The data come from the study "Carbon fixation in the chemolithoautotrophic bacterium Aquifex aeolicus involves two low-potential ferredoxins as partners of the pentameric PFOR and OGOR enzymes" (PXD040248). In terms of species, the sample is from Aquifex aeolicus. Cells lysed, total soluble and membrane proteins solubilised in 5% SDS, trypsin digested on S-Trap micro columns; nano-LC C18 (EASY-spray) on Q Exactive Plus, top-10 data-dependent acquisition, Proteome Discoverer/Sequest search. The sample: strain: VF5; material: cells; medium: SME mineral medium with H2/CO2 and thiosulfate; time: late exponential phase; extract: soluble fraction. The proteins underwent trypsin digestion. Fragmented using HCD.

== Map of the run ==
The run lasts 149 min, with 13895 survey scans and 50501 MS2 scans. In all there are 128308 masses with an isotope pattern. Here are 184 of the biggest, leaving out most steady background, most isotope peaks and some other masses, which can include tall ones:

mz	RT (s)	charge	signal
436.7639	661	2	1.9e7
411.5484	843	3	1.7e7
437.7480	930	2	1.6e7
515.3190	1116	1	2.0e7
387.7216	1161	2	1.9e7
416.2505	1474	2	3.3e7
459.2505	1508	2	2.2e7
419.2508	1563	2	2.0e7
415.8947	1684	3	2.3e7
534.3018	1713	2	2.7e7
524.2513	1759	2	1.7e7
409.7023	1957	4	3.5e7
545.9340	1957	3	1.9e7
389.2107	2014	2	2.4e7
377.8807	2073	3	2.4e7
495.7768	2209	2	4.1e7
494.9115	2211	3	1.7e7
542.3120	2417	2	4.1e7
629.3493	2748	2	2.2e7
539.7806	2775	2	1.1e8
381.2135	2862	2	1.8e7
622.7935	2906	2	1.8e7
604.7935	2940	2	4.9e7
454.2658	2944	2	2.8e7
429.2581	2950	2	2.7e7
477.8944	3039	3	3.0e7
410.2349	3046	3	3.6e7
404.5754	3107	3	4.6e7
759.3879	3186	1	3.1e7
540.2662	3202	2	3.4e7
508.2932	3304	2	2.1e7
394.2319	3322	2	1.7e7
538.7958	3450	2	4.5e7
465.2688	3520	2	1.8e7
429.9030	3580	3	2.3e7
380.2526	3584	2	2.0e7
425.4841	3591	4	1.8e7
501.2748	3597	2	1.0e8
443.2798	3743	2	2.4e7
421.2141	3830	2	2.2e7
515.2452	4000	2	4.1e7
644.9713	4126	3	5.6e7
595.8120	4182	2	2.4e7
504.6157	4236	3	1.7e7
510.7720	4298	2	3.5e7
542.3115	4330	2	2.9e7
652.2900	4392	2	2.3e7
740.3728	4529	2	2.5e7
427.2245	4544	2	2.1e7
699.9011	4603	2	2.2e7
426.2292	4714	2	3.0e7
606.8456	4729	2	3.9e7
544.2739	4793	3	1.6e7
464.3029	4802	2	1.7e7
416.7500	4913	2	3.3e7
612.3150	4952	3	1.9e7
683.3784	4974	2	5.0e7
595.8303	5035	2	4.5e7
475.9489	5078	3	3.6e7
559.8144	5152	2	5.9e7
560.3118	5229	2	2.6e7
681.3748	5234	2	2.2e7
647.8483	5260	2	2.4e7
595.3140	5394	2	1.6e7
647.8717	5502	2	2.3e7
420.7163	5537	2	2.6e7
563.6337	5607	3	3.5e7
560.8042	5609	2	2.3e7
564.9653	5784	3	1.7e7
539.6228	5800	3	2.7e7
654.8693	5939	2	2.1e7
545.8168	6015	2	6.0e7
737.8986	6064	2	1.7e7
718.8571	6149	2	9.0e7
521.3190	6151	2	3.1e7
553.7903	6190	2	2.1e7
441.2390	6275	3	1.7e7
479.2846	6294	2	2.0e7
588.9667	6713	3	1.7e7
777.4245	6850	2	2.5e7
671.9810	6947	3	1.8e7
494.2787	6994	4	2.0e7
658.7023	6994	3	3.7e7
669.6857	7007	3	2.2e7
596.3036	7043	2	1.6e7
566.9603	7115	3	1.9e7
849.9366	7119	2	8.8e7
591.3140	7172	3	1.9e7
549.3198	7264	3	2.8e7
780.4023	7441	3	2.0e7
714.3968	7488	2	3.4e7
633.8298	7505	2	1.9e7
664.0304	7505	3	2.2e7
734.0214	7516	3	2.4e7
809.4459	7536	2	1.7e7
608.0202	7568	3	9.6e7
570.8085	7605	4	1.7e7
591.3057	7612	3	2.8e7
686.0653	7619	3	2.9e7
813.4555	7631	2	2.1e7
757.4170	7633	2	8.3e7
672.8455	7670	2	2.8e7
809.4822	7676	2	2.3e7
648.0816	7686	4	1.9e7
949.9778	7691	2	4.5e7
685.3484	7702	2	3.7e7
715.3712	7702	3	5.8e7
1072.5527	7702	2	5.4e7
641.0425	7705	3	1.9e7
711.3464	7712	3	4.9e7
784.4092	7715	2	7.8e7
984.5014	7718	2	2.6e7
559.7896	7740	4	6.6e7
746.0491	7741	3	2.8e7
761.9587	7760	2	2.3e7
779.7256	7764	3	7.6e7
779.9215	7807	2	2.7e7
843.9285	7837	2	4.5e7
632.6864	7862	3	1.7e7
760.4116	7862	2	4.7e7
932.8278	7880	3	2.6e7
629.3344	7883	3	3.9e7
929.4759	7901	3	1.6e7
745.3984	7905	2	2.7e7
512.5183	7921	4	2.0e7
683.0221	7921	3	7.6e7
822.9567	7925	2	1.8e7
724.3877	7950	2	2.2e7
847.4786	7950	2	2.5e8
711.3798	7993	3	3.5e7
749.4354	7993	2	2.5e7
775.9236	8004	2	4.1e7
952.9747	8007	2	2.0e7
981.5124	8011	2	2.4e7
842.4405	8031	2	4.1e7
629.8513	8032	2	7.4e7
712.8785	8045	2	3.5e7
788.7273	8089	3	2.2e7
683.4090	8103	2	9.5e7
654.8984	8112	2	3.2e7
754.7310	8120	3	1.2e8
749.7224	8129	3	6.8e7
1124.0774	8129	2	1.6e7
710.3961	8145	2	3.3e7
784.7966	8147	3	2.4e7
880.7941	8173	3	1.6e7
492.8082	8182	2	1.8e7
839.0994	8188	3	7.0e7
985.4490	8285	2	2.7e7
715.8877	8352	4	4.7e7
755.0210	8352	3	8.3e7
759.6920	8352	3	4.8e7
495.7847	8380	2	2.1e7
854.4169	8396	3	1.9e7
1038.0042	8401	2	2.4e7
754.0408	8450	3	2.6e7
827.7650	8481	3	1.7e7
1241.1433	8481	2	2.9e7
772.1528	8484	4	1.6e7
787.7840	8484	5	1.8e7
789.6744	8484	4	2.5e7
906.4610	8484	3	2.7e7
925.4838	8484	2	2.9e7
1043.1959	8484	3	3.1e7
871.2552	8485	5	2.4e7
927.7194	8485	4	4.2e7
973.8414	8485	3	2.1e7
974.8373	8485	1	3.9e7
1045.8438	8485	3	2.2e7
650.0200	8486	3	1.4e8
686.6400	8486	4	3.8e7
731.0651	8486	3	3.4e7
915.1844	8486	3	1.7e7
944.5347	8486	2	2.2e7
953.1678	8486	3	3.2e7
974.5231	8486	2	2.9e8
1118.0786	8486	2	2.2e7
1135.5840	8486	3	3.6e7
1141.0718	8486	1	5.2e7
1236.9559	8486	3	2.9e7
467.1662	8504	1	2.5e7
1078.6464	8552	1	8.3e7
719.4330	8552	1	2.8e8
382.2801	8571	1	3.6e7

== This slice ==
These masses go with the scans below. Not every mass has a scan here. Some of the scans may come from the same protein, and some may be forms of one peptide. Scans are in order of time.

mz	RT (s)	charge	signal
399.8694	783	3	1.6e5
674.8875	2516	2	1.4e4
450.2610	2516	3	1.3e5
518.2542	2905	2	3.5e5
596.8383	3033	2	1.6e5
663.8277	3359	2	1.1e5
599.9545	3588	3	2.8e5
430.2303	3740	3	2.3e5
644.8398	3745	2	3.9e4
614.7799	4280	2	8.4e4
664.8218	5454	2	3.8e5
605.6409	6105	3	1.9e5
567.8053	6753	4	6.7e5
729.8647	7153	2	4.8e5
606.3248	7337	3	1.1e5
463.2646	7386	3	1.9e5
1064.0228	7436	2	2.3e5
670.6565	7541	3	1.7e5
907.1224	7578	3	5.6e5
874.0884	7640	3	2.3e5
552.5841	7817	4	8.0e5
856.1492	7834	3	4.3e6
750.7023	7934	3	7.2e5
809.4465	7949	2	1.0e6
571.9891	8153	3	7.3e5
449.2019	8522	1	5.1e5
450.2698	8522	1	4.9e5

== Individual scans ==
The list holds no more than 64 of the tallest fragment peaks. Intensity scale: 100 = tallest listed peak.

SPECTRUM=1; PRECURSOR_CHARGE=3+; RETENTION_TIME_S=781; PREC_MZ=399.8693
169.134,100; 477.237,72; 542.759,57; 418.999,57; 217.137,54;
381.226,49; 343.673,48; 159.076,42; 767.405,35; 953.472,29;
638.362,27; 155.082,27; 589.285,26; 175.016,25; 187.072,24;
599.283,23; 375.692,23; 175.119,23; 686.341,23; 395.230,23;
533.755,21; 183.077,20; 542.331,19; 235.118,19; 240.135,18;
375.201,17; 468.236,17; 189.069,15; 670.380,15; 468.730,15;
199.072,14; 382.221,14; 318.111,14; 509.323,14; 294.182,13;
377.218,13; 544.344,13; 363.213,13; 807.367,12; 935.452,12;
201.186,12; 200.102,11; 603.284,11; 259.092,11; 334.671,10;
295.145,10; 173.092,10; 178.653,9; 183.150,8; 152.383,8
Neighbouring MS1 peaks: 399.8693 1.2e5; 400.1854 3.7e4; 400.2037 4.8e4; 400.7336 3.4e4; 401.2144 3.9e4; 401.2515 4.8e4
Putative IDs: {"LMGEEEKPHK": 0.99}
From: 1,3 propanediol dehydrogenase (dhaT, O67218)
Interpreted peaks:
* 381.226 = y(3)
* 509.323 = y(4)
* 638.362 = y(5)
* 767.405 = y(6)
* 953.472 = y(8)
* 477.237 = y(8)^2+
* 542.759 = y(9)^2+
* 363.213 = y(3)-H2O
* 375.201 = y(6)-H2O^2+
* 375.692 = y(6)-NH3^2+
* 935.452 = y(8)-H2O
* 468.236 = y(8)-H2O^2+
* 468.730 = y(8)-NH3^2+
* 533.755 = y(9)-H2O^2+
* 217.137 = a(2)
* 318.111 = internal-MGE

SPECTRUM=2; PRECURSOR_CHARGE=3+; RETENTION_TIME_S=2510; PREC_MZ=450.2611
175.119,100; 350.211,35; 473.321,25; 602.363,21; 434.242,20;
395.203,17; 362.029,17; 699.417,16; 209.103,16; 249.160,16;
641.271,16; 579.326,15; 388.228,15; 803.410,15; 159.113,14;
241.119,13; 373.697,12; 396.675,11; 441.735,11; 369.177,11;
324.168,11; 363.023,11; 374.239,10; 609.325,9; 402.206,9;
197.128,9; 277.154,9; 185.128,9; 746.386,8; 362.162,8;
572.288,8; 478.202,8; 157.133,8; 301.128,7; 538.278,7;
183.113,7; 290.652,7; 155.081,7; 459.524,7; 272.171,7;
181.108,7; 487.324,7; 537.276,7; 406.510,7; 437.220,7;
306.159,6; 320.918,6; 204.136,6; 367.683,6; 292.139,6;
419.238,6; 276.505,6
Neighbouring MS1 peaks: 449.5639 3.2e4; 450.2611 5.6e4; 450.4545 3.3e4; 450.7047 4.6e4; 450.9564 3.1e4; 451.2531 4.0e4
Putative IDs: {"SVHAIAAPEGLKR": 0.99}
From: Uracil phosphoribosyltransferase (upp, O67914)
Interpreted peaks:
* 175.119 = y(1)
* 473.321 = y(4)
* 602.363 = y(5)
* 699.417 = y(6)
* 350.211 = y(6)^2+
* 388.228 = y(11)^3+
* 324.168 = b(3)
* 395.203 = b(4)
* 579.326 = b(6)
* 306.159 = b(3)-H2O
* 159.113 = a(2)
* 369.177 = internal-AAPE

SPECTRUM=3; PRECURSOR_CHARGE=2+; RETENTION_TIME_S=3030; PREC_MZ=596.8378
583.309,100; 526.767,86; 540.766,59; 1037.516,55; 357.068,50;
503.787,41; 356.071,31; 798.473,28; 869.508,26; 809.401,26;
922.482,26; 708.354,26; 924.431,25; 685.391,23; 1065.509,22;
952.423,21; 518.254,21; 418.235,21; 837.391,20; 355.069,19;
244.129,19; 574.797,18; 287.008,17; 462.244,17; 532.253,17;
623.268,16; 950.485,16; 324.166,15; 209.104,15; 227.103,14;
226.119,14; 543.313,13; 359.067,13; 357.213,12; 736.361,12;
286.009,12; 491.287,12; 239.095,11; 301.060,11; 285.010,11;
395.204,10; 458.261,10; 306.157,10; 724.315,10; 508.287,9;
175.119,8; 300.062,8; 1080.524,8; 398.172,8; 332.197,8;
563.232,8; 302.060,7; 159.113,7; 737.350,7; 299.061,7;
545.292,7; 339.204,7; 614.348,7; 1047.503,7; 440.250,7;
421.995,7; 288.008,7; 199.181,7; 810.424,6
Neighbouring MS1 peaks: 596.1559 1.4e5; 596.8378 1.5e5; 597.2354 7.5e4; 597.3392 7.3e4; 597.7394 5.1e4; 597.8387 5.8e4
Relative to scan 2, the neutral mass is about 156.10 Da lighter. Recurring here: that scan's b(3) and b(4). Shifted by that mass: scan 2's y(6) to 543.313 (y(5) here).
Putative IDs: {"SVHAIAAPEGLK": 0.99}
From: Uracil phosphoribosyltransferase (upp, O67914)
Interpreted peaks:
* 543.313 = y(5)
* 614.348 = y(6)
* 685.391 = y(7)
* 798.473 = y(8)
* 869.508 = y(9)
* 503.787 = y(10)^2+
* 324.166 = b(3)
* 395.204 = b(4)
* 508.287 = b(5)
* 306.157 = b(3)-H2O
* 159.113 = a(2)

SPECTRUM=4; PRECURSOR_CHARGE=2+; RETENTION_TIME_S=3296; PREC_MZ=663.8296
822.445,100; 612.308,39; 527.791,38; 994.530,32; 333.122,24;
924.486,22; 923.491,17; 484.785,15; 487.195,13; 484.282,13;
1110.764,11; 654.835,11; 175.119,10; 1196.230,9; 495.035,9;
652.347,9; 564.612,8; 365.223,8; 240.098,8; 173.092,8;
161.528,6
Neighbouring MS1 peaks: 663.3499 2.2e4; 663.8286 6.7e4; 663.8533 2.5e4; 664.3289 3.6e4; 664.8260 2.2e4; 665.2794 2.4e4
Putative IDs: not identified

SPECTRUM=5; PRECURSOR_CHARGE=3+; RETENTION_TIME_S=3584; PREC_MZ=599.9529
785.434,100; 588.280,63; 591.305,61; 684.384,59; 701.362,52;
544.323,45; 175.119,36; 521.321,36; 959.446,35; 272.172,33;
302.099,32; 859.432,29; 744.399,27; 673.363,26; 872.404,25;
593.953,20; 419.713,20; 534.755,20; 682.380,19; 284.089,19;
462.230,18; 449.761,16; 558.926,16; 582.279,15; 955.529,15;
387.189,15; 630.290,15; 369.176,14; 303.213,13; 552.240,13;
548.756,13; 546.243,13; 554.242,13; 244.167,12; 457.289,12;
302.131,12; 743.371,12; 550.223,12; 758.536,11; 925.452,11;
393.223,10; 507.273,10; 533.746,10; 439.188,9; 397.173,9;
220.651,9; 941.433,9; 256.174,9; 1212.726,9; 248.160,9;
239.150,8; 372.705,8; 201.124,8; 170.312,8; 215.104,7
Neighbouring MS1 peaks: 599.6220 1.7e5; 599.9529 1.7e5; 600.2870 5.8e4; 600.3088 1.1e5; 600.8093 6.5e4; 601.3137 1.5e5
Putative IDs: {"RNEETLESHIYYSR via the M+1 peak": 0.90}
From: Uracil phosphoribosyltransferase (upp, O67914)
Interpreted peaks:
* 175.119 = y(1)
* 588.280 = y(4)
* 701.362 = y(5)
* 419.713 = y(6)^2+
* 925.452 = y(7)
* 630.290 = b(5)
* 743.371 = b(6)
* 872.404 = b(7)
* 959.446 = b(8)
* 548.756 = b(9)^2+
* 941.433 = b(8)-H2O
* 593.953 = parent-NH3^3+

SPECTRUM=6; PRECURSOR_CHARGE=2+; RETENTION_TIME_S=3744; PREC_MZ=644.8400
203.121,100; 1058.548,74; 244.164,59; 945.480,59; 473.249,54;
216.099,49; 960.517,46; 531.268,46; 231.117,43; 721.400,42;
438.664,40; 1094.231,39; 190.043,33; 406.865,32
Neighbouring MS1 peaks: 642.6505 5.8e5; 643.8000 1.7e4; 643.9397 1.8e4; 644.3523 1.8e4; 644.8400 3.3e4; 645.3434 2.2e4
Putative IDs: {"MVISHSLNYPK": 0.90}
From: 1,3 propanediol dehydrogenase (dhaT, O67218)
Interpreted peaks:
* 244.164 = y(2)
* 721.400 = y(6)
* 945.480 = y(8)
* 473.249 = y(8)^2+
* 1058.548 = y(9)
* 231.117 = b(2)
* 203.121 = a(2)

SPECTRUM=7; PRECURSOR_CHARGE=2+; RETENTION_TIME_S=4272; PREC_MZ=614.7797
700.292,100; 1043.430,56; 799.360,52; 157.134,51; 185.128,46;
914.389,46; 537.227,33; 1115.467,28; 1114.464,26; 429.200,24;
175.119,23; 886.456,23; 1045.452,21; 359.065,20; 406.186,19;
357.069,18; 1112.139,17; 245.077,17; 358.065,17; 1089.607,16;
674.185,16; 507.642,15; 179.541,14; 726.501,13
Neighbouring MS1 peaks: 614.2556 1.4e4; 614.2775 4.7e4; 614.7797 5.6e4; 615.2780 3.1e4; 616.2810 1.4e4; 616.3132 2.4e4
Putative IDs: {"LAEDVYMC(cam)AR via the M+1 peak": 0.99}
From: 1,3 propanediol dehydrogenase (dhaT, O67218)
Interpreted peaks:
* 175.119 = y(1)
* 406.186 = y(3)
* 537.227 = y(4)
* 700.292 = y(5)
* 799.360 = y(6)
* 914.389 = y(7)
* 1043.430 = y(8)
* 1114.464 = y(9)
* 185.128 = b(2)
* 429.200 = b(4)
* 157.134 = a(2)
* 245.077 = internal-ED
* 1115.467 = y(9) isotope

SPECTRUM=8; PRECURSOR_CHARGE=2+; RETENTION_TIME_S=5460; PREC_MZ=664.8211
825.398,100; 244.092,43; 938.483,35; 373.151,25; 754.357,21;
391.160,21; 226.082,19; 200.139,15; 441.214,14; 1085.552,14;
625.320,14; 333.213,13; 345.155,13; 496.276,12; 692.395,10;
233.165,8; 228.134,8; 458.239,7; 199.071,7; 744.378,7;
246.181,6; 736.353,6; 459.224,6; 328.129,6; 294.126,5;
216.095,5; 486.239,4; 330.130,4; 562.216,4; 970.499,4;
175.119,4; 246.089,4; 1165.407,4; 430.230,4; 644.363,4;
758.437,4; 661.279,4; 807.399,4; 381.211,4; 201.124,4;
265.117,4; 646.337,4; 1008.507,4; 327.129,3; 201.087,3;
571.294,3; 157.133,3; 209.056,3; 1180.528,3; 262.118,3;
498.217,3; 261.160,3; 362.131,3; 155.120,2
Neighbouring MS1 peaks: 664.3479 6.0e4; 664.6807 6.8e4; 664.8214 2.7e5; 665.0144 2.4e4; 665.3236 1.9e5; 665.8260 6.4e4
Putative IDs: {"ENFIAEEYSVK": 0.99}
From: 1,3 propanediol dehydrogenase (dhaT, O67218)
Interpreted peaks:
* 246.181 = y(2)
* 333.213 = y(3)
* 496.276 = y(4)
* 625.320 = y(5)
* 754.357 = y(6)
* 825.398 = y(7)
* 938.483 = y(8)
* 1085.552 = y(9)
* 244.092 = b(2)
* 391.160 = b(3)
* 736.353 = y(6)-H2O
* 226.082 = b(2)-H2O
* 373.151 = b(3)-H2O
* 486.239 = b(4)-H2O
* 216.095 = a(2)
* 201.087 = internal-AE
* 233.165 = internal-FI-CO
* 261.160 = internal-FI
* 262.118 = internal-NF
* 330.130 = internal-AEE

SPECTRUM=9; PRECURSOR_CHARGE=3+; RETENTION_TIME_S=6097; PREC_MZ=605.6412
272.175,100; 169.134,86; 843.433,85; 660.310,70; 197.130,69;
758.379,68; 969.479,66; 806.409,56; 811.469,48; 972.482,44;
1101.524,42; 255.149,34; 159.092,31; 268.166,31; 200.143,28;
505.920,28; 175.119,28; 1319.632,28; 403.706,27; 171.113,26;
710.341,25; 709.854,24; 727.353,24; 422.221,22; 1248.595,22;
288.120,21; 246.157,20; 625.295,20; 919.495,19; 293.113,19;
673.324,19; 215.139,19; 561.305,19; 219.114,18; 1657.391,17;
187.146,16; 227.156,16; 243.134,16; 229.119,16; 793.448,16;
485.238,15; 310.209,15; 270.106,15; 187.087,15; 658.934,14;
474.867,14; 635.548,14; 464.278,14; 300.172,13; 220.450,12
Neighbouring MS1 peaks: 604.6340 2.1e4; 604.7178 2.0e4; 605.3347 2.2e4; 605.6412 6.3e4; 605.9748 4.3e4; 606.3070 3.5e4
Putative IDs: {"WLPVAFEEPENKEAR": 0.99}
From: 1,3 propanediol dehydrogenase (dhaT, O67218)
Interpreted peaks:
* 175.119 = y(1)
* 246.157 = y(2)
* 422.221 = y(7)^2+
* 1101.524 = y(9)
* 1248.595 = y(10)
* 1319.632 = y(11)
* 660.310 = y(11)^2+
* 709.854 = y(12)^2+
* 758.379 = y(13)^2+
* 505.920 = y(13)^3+
* 300.172 = b(2)
* 843.433 = b(7)
* 972.482 = b(8)
* 806.409 = y(14)-NH3^2+
* 272.175 = a(2)
* 169.134 = internal-PV-CO
* 171.113 = internal-VA
* 197.130 = internal-PV
* 219.114 = internal-AF
* 268.166 = internal-PVA
* 673.324 = internal-PVAFEE
* 159.092 = immonium W

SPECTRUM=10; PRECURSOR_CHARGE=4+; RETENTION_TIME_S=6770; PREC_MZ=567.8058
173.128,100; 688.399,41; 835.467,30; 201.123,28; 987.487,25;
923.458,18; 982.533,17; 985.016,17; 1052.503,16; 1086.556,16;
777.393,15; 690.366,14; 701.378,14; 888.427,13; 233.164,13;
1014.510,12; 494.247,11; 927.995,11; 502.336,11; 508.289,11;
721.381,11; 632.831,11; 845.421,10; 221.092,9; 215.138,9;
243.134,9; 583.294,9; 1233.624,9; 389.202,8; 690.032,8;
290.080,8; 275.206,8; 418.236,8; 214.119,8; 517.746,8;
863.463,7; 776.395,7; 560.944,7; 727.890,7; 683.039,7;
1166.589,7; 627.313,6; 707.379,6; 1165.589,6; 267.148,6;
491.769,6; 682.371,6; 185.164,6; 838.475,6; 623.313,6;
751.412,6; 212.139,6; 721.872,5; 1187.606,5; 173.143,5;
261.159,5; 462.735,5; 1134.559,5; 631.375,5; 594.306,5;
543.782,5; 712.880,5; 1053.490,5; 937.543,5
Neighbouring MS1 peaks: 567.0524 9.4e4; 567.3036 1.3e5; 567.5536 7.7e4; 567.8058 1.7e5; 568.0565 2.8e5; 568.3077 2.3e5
Putative IDs: {"TVVNEYRPVEVFFGEGAVKK": 0.99}
From: 1,3 propanediol dehydrogenase (dhaT, O67218)
Interpreted peaks:
* 275.206 = y(2)
* 502.336 = y(5)
* 631.375 = y(6)
* 688.399 = y(7)
* 835.467 = y(8)
* 418.236 = y(8)^2+
* 982.533 = y(9)
* 491.769 = y(9)^2+
* 863.463 = y(15)^2+
* 927.995 = y(16)^2+
* 985.016 = y(17)^2+
* 690.032 = y(18)^3+
* 201.123 = b(2)
* 1187.606 = b(10)
* 594.306 = b(10)^2+
* 845.421 = b(7)-NH3
* 173.128 = a(2)
* 214.119 = internal-VN
* 690.366 = y(18)^3+ isotope
Another precursor seems to contribute: YGVDRVPTIVIEGDKDYGIR, 4+, precursor 567.05. Ions: b(2) 221.092, y(4) 508.289, y(5) 623.313, y(6) 751.412, y(8) 923.458, y(9) 1052.503, y(10) 1165.589

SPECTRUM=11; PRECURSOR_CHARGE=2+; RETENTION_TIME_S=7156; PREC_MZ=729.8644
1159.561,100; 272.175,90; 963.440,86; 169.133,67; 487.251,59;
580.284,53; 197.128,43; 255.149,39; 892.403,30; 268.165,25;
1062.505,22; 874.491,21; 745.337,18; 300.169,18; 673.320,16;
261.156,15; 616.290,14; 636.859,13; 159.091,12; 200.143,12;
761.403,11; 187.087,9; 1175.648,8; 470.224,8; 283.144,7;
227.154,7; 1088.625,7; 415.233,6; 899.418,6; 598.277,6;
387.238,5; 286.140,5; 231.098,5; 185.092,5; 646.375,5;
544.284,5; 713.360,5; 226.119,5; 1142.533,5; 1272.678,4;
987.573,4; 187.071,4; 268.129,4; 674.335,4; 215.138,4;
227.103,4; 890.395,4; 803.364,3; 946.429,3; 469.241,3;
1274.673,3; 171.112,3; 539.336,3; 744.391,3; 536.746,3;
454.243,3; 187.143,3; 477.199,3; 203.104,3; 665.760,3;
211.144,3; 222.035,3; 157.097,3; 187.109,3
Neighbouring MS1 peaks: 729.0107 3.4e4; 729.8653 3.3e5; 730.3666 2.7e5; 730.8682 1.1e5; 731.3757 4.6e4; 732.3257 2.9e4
Relative to scan 9, this peptide measures about 356.19 Da lighter. Recurring here: scan 9's b(2). Moved by the same mass, divided by the ion's charge: scan 9's y(9) to 745.337 (y(6) here), y(10) to 892.403 (y(7) here), y(11) to 963.440 (y(8) here), y(13)^2+ to 580.284 (y(10)^2+ here).
Putative IDs: {"WLPVAFEEPENK": 0.99}
From: 1,3 propanediol dehydrogenase (dhaT, O67218)
Interpreted peaks:
* 261.156 = y(2)
* 487.251 = y(4)
* 616.290 = y(5)
* 745.337 = y(6)
* 892.403 = y(7)
* 963.440 = y(8)
* 1062.505 = y(9)
* 1159.561 = y(10)
* 580.284 = y(10)^2+
* 300.169 = b(2)
* 469.241 = y(4)-H2O
* 470.224 = y(4)-NH3
* 598.277 = y(5)-H2O
* 1142.533 = y(10)-NH3
* 272.175 = a(2)
* 169.133 = internal-PV-CO
* 171.112 = internal-VA
* 197.128 = internal-PV
* 211.144 = internal-LP
* 227.103 = internal-EP
* 268.165 = internal-PVA
* 415.233 = internal-PVAF
* 477.199 = internal-AFEE
* 673.320 = internal-PVAFEE
* 159.091 = immonium W

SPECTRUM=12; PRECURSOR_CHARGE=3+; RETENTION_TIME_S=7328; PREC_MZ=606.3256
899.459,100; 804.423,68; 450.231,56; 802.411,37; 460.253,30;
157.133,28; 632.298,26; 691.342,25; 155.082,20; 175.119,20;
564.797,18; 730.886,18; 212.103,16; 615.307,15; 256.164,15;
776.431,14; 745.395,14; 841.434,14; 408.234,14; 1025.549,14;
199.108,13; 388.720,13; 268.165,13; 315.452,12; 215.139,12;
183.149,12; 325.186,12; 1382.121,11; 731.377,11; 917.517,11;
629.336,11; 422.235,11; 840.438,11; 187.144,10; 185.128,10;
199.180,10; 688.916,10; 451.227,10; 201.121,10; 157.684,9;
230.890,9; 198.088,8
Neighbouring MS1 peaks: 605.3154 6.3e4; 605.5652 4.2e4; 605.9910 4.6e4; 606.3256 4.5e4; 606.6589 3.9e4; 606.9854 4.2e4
Putative IDs: {"LNDKGYIIPGLGDIGDR via the M+1 peak": 0.99}
From: Uracil phosphoribosyltransferase (upp, O67914)
Interpreted peaks:
* 175.119 = y(1)
* 460.253 = y(4)
* 632.298 = y(6)
* 745.395 = y(7)
* 802.411 = y(8)
* 899.459 = y(9)
* 450.231 = y(9)^2+
* 691.342 = b(6)
* 804.423 = b(7)
* 917.517 = b(8)
* 776.431 = a(7)
* 155.082 = internal-PG
* 268.165 = internal-IPG
* 325.186 = internal-PGLG

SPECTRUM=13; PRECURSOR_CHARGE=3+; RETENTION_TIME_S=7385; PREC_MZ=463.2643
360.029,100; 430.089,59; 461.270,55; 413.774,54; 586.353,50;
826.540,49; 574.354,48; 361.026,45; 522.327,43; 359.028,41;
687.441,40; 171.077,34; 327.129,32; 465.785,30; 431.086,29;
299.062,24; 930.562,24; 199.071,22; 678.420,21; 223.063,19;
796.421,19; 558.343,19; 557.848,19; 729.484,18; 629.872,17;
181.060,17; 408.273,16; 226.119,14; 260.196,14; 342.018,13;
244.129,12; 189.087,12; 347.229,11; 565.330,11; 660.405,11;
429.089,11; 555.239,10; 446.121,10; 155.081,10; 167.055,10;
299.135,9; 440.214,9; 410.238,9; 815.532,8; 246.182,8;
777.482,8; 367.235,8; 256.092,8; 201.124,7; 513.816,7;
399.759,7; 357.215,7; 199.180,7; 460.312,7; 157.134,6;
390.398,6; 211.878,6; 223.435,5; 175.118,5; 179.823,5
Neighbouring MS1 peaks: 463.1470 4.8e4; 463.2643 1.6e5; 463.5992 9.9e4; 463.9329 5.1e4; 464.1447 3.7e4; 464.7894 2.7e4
Putative IDs: {"ESGALDKLINSLK": 0.99}
From: 1,3 propanediol dehydrogenase (dhaT, O67218)
Interpreted peaks:
* 260.196 = y(2)
* 347.229 = y(3)
* 461.270 = y(4)
* 574.354 = y(5)
* 687.441 = y(6)
* 815.532 = y(7)
* 408.273 = y(7)^2+
* 930.562 = y(8)
* 465.785 = y(8)^2+
* 522.327 = y(9)^2+
* 557.848 = y(10)^2+
* 586.353 = y(11)^2+
* 629.872 = y(12)^2+
* 399.759 = y(7)-NH3^2+
* 513.816 = y(9)-NH3^2+
* 199.071 = b(2)-H2O
* 256.092 = b(3)-H2O
* 327.129 = b(4)-H2O
* 440.214 = b(5)-H2O
* 555.239 = b(6)-H2O
* 796.421 = b(8)-H2O
* 189.087 = a(2)
* 201.124 = internal-SL
* 244.129 = internal-DK
* 357.215 = internal-LDK

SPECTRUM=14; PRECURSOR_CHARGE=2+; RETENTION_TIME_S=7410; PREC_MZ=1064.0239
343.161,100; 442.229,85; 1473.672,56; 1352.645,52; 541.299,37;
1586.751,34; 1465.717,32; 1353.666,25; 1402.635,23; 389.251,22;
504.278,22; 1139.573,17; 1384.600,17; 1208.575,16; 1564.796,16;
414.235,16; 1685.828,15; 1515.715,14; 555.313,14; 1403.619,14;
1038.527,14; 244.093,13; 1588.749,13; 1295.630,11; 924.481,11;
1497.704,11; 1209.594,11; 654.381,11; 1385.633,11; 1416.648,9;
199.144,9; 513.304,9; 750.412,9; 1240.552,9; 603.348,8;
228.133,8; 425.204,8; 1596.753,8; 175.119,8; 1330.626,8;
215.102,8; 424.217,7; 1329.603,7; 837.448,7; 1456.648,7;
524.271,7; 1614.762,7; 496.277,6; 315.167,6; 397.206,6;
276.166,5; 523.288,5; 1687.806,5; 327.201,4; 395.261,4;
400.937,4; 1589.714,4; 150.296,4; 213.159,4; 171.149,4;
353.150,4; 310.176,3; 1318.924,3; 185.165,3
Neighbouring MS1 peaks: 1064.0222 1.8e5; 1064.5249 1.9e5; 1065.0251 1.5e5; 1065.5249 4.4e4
Putative IDs: unassigned

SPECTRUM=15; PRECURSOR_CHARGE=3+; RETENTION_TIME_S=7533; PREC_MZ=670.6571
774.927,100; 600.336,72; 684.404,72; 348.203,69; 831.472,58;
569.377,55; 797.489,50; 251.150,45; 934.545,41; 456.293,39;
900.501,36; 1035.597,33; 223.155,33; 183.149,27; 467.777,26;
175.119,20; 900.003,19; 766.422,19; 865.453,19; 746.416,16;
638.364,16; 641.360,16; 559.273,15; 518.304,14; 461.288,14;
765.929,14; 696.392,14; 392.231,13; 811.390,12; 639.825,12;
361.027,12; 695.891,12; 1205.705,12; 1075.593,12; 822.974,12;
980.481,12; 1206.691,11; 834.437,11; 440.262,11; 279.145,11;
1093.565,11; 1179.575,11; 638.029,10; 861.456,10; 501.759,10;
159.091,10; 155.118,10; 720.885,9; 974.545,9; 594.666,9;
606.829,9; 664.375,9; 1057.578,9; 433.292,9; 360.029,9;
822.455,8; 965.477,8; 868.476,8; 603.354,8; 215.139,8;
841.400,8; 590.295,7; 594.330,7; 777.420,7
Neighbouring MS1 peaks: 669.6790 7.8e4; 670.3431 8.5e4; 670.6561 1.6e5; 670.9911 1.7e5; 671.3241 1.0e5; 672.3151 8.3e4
Putative IDs: unknown

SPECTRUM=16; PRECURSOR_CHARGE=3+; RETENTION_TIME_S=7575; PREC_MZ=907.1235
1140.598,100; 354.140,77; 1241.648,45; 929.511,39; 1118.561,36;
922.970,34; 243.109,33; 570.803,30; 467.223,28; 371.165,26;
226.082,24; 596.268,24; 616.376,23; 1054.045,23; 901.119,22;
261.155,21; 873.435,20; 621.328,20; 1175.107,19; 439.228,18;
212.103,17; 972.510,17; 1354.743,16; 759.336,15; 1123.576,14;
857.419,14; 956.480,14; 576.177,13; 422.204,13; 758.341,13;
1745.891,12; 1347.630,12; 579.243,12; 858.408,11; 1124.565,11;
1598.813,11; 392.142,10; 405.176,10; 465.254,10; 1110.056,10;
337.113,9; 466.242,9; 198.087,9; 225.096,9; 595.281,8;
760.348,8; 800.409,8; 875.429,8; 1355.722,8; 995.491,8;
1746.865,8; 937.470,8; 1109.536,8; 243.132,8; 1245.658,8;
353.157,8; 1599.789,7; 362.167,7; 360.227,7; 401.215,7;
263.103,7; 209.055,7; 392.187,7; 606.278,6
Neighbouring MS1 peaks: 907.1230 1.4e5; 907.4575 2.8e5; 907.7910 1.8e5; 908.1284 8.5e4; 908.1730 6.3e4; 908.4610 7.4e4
Putative IDs: {"QNQIEYVVFDEITPNPTDKQVNK": 0.99}
From: 1,3 propanediol dehydrogenase (dhaT, O67218)
Interpreted peaks:
* 261.155 = y(2)
* 360.227 = y(3)
* 616.376 = y(5)
* 929.511 = y(8)
* 465.254 = y(8)^2+
* 1140.598 = y(10)
* 570.803 = y(10)^2+
* 1241.648 = y(11)
* 621.328 = y(11)^2+
* 1354.743 = y(12)
* 1598.813 = y(14)
* 1745.891 = y(15)
* 873.435 = y(15)^2+
* 922.970 = y(16)^2+
* 972.510 = y(17)^2+
* 1054.045 = y(18)^2+
* 1118.561 = y(19)^2+
* 1175.107 = y(20)^2+
* 243.109 = b(2)
* 371.165 = b(3)
* 875.429 = b(7)
* 1123.576 = y(10)-NH3
* 1109.536 = y(19)-H2O^2+
* 1110.056 = y(19)-NH3^2+
* 225.096 = b(2)-H2O
* 226.082 = b(2)-NH3
* 353.157 = b(3)-H2O
* 354.140 = b(3)-NH3
* 466.242 = b(4)-H2O
* 467.223 = b(4)-NH3
* 595.281 = b(5)-H2O
* 596.268 = b(5)-NH3
* 758.341 = b(6)-H2O
* 759.336 = b(6)-NH3
* 857.419 = b(7)-H2O
* 858.408 = b(7)-NH3
* 956.480 = b(8)-H2O
* 1347.630 = b(11)-H2O
* 901.119 = parent-H2O^3+
* 212.103 = internal-PN
* 243.132 = internal-IE
* 263.103 = internal-FD
* 392.142 = internal-FDE

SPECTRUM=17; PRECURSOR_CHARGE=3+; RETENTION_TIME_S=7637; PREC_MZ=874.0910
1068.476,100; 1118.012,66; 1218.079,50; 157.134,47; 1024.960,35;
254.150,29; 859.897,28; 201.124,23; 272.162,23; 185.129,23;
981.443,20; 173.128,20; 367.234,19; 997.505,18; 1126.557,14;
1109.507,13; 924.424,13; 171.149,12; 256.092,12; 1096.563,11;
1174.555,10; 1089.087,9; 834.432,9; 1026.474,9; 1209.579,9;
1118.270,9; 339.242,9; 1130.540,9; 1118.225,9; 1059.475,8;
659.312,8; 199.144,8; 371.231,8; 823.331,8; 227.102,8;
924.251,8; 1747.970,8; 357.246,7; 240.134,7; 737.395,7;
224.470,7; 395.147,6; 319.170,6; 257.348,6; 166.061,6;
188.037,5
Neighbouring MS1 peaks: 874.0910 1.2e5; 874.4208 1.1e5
Putative IDs: {"AISIVSSNEGYAWDYVRYPEGSR via the M+1 peak": 0.90}
From: 1,3 propanediol dehydrogenase (dhaT, O67218)
Interpreted peaks:
* 319.170 = y(3)
* 1126.557 = y(9)
* 859.897 = y(14)^2+
* 924.424 = y(15)^2+
* 981.443 = y(16)^2+
* 1024.960 = y(17)^2+
* 1068.476 = y(18)^2+
* 1118.012 = y(19)^2+
* 1174.555 = y(20)^2+
* 1218.079 = y(21)^2+
* 185.129 = b(2)
* 272.162 = b(3)
* 1059.475 = y(18)-H2O^2+
* 1109.507 = y(19)-NH3^2+
* 254.150 = b(3)-H2O
* 367.234 = b(4)-H2O
* 157.134 = a(2)
* 173.128 = internal-IS-CO
* 201.124 = internal-IS
* 227.102 = internal-PE

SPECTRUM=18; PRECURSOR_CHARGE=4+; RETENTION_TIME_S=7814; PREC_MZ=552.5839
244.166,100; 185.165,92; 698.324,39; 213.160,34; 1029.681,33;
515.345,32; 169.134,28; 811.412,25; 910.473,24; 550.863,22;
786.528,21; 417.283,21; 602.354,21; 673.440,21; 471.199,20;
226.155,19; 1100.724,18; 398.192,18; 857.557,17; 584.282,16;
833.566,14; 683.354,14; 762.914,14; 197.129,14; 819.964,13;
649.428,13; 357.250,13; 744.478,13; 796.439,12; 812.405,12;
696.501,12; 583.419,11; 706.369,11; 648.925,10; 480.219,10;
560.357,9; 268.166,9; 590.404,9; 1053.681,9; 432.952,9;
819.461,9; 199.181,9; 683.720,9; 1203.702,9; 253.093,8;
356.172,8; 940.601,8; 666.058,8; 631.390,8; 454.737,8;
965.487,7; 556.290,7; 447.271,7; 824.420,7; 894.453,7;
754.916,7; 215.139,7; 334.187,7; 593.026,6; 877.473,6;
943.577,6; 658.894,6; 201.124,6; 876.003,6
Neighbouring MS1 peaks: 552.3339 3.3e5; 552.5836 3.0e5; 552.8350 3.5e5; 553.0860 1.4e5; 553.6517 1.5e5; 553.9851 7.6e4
Putative IDs: unknown

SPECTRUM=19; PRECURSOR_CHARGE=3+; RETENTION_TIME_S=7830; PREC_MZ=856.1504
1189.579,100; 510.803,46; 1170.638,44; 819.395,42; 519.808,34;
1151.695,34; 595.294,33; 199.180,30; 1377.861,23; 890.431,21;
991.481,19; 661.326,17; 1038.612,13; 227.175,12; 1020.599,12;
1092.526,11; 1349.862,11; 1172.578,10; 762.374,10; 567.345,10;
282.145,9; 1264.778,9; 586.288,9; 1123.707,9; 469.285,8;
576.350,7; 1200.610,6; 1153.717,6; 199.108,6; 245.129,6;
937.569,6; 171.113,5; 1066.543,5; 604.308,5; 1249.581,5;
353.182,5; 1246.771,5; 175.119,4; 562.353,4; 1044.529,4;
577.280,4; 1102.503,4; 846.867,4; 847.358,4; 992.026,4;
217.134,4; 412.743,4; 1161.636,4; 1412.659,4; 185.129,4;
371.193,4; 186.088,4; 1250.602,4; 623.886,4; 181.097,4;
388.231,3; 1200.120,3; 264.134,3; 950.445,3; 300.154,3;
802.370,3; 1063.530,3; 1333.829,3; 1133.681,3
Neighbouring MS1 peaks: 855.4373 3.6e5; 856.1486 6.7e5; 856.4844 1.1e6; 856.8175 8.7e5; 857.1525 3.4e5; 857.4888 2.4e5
Putative IDs: {"LIPFLNRPVTIIPTTAGTGSEVNR": 0.45, "LIPFLNRPVITIPTTAGTGSEVNR": 0.30}
Two adjacent residues could be the other way round.
Interpreted peaks for the first candidate:
* 175.119 = y(1)
* 388.231 = y(3)
* 604.308 = y(5)
* 661.326 = y(6)
* 762.374 = y(7)
* 819.395 = y(8)
* 890.431 = y(9)
* 991.481 = y(10)
* 1092.526 = y(11)
* 1189.579 = y(12)
* 595.294 = y(12)^2+
* 992.026 = y(19)^2+
* 1170.638 = y(22)^2+
* 227.175 = b(2)
* 1151.695 = b(10)
* 576.350 = b(10)^2+
* 1264.778 = b(11)
* 1377.861 = b(12)
* 586.288 = y(5)-H2O
* 802.370 = y(8)-NH3
* 1161.636 = y(22)-H2O^2+
* 1133.681 = b(10)-H2O
* 567.345 = b(10)-H2O^2+
* 1246.771 = b(11)-H2O
* 623.886 = b(11)-H2O^2+
* 199.180 = a(2)
* 1349.862 = a(12)
* 171.113 = internal-PT-CO
* 181.097 = internal-PT-H2O
* 199.108 = internal-PT
* 217.134 = internal-PF-CO
* 245.129 = internal-PF
* 282.145 = internal-PTT-H2O
* 300.154 = internal-PTT
* 371.193 = internal-PTTA

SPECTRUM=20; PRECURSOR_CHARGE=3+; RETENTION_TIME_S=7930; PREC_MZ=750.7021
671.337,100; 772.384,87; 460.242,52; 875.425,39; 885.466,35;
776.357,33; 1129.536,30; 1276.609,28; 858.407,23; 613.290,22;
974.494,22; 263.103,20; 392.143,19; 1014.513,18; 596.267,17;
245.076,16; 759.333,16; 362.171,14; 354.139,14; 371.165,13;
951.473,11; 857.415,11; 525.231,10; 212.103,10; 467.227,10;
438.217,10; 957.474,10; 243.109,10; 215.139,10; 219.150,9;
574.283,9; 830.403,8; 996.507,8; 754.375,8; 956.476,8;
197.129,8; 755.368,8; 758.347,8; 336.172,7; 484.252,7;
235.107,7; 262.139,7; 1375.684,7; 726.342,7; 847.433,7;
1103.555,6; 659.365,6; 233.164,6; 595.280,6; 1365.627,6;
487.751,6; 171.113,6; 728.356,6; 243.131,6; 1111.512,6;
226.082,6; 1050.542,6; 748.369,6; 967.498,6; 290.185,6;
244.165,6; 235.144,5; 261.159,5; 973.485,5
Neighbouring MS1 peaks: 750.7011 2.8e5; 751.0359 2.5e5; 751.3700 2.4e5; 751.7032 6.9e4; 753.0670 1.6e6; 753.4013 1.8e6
Compared with scan 16, this peptide measures about 469.26 Da lighter. Recurring here: scan 16's b(2), b(3) and b(7). Shifted by that mass, divided by the ion's charge: scan 16's y(8) to 460.242 (y(4) here), y(10) to 671.337 (y(6) here), y(10)^2+ to 336.172 (y(6)^2+ here), y(11) to 772.384 (y(7) here), y(12) to 885.466 (y(8) here).
Putative IDs: {"QNQIEYVVFDEITPNPTDK": 0.99}
From: 1,3 propanediol dehydrogenase (dhaT, O67218)
Interpreted peaks:
* 262.139 = y(2)
* 460.242 = y(4)
* 574.283 = y(5)
* 671.337 = y(6)
* 336.172 = y(6)^2+
* 772.384 = y(7)
* 885.466 = y(8)
* 1014.513 = y(9)
* 1129.536 = y(10)
* 1276.609 = y(11)
* 1375.684 = y(12)
* 243.109 = b(2)
* 371.165 = b(3)
* 484.252 = b(4)
* 613.290 = b(5)
* 776.357 = b(6)
* 875.425 = b(7)
* 974.494 = b(8)
* 1365.627 = b(11)
* 754.375 = y(7)-H2O
* 996.507 = y(9)-H2O
* 226.082 = b(2)-NH3
* 354.139 = b(3)-NH3
* 467.227 = b(4)-NH3
* 595.280 = b(5)-H2O
* 596.267 = b(5)-NH3
* 758.347 = b(6)-H2O
* 759.333 = b(6)-NH3
* 857.415 = b(7)-H2O
* 858.407 = b(7)-NH3
* 956.476 = b(8)-H2O
* 957.474 = b(8)-NH3
* 1103.555 = b(9)-H2O
* 847.433 = a(7)
* 197.129 = internal-IT-H2O
* 212.103 = internal-PN
* 215.139 = internal-IT
* 235.107 = internal-FD-CO
* 245.076 = internal-DE
* 263.103 = internal-FD
* 362.171 = internal-VFD
* 392.143 = internal-FDE
* 525.231 = internal-PNPTD

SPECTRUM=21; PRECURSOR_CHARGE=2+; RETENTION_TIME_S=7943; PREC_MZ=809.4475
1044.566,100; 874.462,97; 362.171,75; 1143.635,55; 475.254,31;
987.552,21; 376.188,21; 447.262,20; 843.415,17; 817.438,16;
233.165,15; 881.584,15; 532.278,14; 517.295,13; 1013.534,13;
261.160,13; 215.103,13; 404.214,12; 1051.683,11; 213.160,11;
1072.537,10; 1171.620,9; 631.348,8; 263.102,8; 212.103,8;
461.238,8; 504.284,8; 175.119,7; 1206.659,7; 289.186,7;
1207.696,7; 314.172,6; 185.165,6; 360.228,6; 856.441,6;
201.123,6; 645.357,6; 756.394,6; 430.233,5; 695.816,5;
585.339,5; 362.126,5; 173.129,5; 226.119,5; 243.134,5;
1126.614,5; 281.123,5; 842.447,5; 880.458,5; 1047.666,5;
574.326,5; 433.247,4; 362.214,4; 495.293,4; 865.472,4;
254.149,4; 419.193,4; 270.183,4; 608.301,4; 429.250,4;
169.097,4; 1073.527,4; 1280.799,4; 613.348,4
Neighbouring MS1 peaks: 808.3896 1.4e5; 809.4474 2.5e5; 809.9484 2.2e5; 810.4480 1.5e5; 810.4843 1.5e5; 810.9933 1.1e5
Putative IDs: {"VDFIVGIGGGSVLDAAK": 0.99}
From: 1,3 propanediol dehydrogenase (dhaT, O67218)
Interpreted peaks:
* 289.186 = y(3)
* 404.214 = y(4)
* 517.295 = y(5)
* 817.438 = y(9)
* 874.462 = y(10)
* 987.552 = y(11)
* 1044.566 = y(12)
* 1143.635 = y(13)
* 215.103 = b(2)
* 362.171 = b(3)
* 475.254 = b(4)
* 574.326 = b(5)
* 631.348 = b(6)
* 201.123 = y(2)-NH3
* 856.441 = y(10)-H2O
* 1126.614 = y(13)-NH3
* 447.262 = a(4)
* 185.165 = internal-IV-CO
* 213.160 = internal-IV
* 233.165 = internal-FI-CO
* 261.160 = internal-FI
* 263.102 = internal-DF
* 270.183 = internal-IVG
* 360.228 = internal-FIV
* 376.188 = internal-DFI

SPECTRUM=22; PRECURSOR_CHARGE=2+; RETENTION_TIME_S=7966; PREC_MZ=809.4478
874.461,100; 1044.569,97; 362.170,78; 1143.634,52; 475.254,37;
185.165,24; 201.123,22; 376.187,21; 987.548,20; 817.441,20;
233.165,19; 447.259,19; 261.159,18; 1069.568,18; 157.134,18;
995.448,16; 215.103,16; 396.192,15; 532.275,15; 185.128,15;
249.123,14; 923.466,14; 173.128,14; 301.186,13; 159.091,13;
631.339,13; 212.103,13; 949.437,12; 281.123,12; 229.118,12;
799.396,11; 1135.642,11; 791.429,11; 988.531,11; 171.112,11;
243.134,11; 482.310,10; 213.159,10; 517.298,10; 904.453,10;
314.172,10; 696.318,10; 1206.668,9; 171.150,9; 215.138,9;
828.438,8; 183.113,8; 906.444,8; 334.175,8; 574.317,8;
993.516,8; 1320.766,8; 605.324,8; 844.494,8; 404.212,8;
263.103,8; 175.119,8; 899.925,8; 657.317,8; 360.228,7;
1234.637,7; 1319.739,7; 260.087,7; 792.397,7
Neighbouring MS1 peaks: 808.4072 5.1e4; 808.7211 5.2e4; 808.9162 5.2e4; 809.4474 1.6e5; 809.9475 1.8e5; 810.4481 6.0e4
The same precursor as scan 21 and at about the same time. Recurring here: scan 21's b(6), y(4), y(5), y(9), y(10), y(11), y(12) and y(13).
Putative IDs: {"VDFIVGIGGGSVLDAAK": 0.99}
From: 1,3 propanediol dehydrogenase (dhaT, O67218)
Interpreted peaks:
* 404.212 = y(4)
* 517.298 = y(5)
* 817.441 = y(9)
* 874.461 = y(10)
* 987.548 = y(11)
* 1044.569 = y(12)
* 1143.634 = y(13)
* 215.103 = b(2)
* 362.170 = b(3)
* 475.254 = b(4)
* 574.317 = b(5)
* 631.339 = b(6)
* 201.123 = y(2)-NH3
* 334.175 = a(3)
* 447.259 = a(4)
* 171.112 = internal-GI
* 185.165 = internal-IV-CO
* 213.159 = internal-IV
* 229.118 = internal-LD
* 233.165 = internal-FI-CO
* 261.159 = internal-FI
* 263.103 = internal-DF
* 360.228 = internal-FIV
* 376.187 = internal-DFI

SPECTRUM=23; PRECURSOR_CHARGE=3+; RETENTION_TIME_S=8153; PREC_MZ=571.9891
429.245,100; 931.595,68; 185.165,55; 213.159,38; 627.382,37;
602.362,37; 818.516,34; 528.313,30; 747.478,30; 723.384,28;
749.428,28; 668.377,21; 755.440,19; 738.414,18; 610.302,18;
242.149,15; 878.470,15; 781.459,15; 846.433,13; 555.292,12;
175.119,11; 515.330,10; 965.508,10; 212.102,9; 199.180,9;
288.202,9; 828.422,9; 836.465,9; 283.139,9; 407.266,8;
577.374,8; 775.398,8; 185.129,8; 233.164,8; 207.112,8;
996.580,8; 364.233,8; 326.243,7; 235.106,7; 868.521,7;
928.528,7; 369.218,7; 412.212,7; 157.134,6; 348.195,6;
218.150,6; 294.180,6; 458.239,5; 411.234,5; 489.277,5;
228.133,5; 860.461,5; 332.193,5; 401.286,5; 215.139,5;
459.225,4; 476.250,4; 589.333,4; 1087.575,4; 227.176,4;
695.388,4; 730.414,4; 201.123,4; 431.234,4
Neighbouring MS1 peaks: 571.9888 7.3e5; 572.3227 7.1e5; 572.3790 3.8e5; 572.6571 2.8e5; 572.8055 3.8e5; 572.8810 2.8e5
Putative IDs: {"AGLSFLEGALQVVPNAK": 0.99}
From: Uracil phosphoribosyltransferase (upp, O67914)
Interpreted peaks:
* 218.150 = y(2)
* 332.193 = y(3)
* 429.245 = y(4)
* 528.313 = y(5)
* 627.382 = y(6)
* 755.440 = y(7)
* 868.521 = y(8)
* 996.580 = y(10)
* 242.149 = b(3)
* 476.250 = b(5)
* 589.333 = b(6)
* 775.398 = b(8)
* 846.433 = b(9)
* 1087.575 = b(11)
* 201.123 = y(2)-NH3
* 411.234 = y(4)-H2O
* 738.414 = y(7)-NH3
* 458.239 = b(5)-H2O
* 828.422 = b(9)-H2O
* 283.139 = internal-PNA
Another precursor seems to contribute: IIHMDLLEFSNIIR, 3+, precursor 571.98. Ions: y(1) 175.119, b(2) 227.176, y(2) 288.202, b(3) 364.233, y(3) 401.286, y(4) 515.330, y(5) 602.362, b(5) 610.302, b(6) 723.384, y(6) 749.428, b(7) 836.465, y(7) 878.470, b(8) 965.508

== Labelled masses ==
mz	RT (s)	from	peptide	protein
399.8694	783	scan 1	LMGEEEKPHK	dhaT
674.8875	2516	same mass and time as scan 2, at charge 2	SVHAIAAPEGLKR	upp
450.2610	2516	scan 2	SVHAIAAPEGLKR	upp
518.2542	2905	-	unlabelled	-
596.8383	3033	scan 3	SVHAIAAPEGLK	upp
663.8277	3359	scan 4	unlabelled	-
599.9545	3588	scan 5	RNEETLESHIYYSR via the M+1 peak	upp
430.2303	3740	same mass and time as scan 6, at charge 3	MVISHSLNYPK	dhaT
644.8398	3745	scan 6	MVISHSLNYPK	dhaT
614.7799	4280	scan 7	LAEDVYMC(cam)AR via the M+1 peak	dhaT
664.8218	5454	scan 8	ENFIAEEYSVK	dhaT
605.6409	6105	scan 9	WLPVAFEEPENKEAR	dhaT
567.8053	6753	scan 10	TVVNEYRPVEVFFGEGAVKK	dhaT
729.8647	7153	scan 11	WLPVAFEEPENK	dhaT
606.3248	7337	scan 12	LNDKGYIIPGLGDIGDR via the M+1 peak	upp
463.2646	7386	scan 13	ESGALDKLINSLK	dhaT
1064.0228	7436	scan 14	unlabelled	-
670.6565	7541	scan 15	unlabelled	-
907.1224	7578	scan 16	QNQIEYVVFDEITPNPTDKQVNK	dhaT
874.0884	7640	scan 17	AISIVSSNEGYAWDYVRYPEGSR via the M+1 peak	dhaT
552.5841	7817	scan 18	unlabelled	-
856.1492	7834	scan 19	LIPFLNRPVTIIPTTAGTGSEVNR (only a guess)	-
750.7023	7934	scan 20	QNQIEYVVFDEITPNPTDK	dhaT
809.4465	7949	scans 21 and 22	VDFIVGIGGGSVLDAAK	dhaT
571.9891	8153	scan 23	AGLSFLEGALQVVPNAK	upp
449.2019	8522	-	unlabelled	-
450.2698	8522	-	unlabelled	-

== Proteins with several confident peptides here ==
- Scans 1, 6, 7, 8, 9, 10, 11, 13, 16, 17, 20, 21 and 22: 12 peptides of 1,3 propanediol dehydrogenase (dhaT, O67218). These scans cover residues 2-21, 44-79, 89-128, 165-175, 212-222, 230-244, 311-320 and 351-360 of its 387 residues.
- Scans 2, 3, 5, 12 and 23: 5 peptides of Uracil phosphoribosyltransferase (upp, O67914). These scans cover residues 78-94, 102-115, 154-166 and 185-201 of its 208 residues.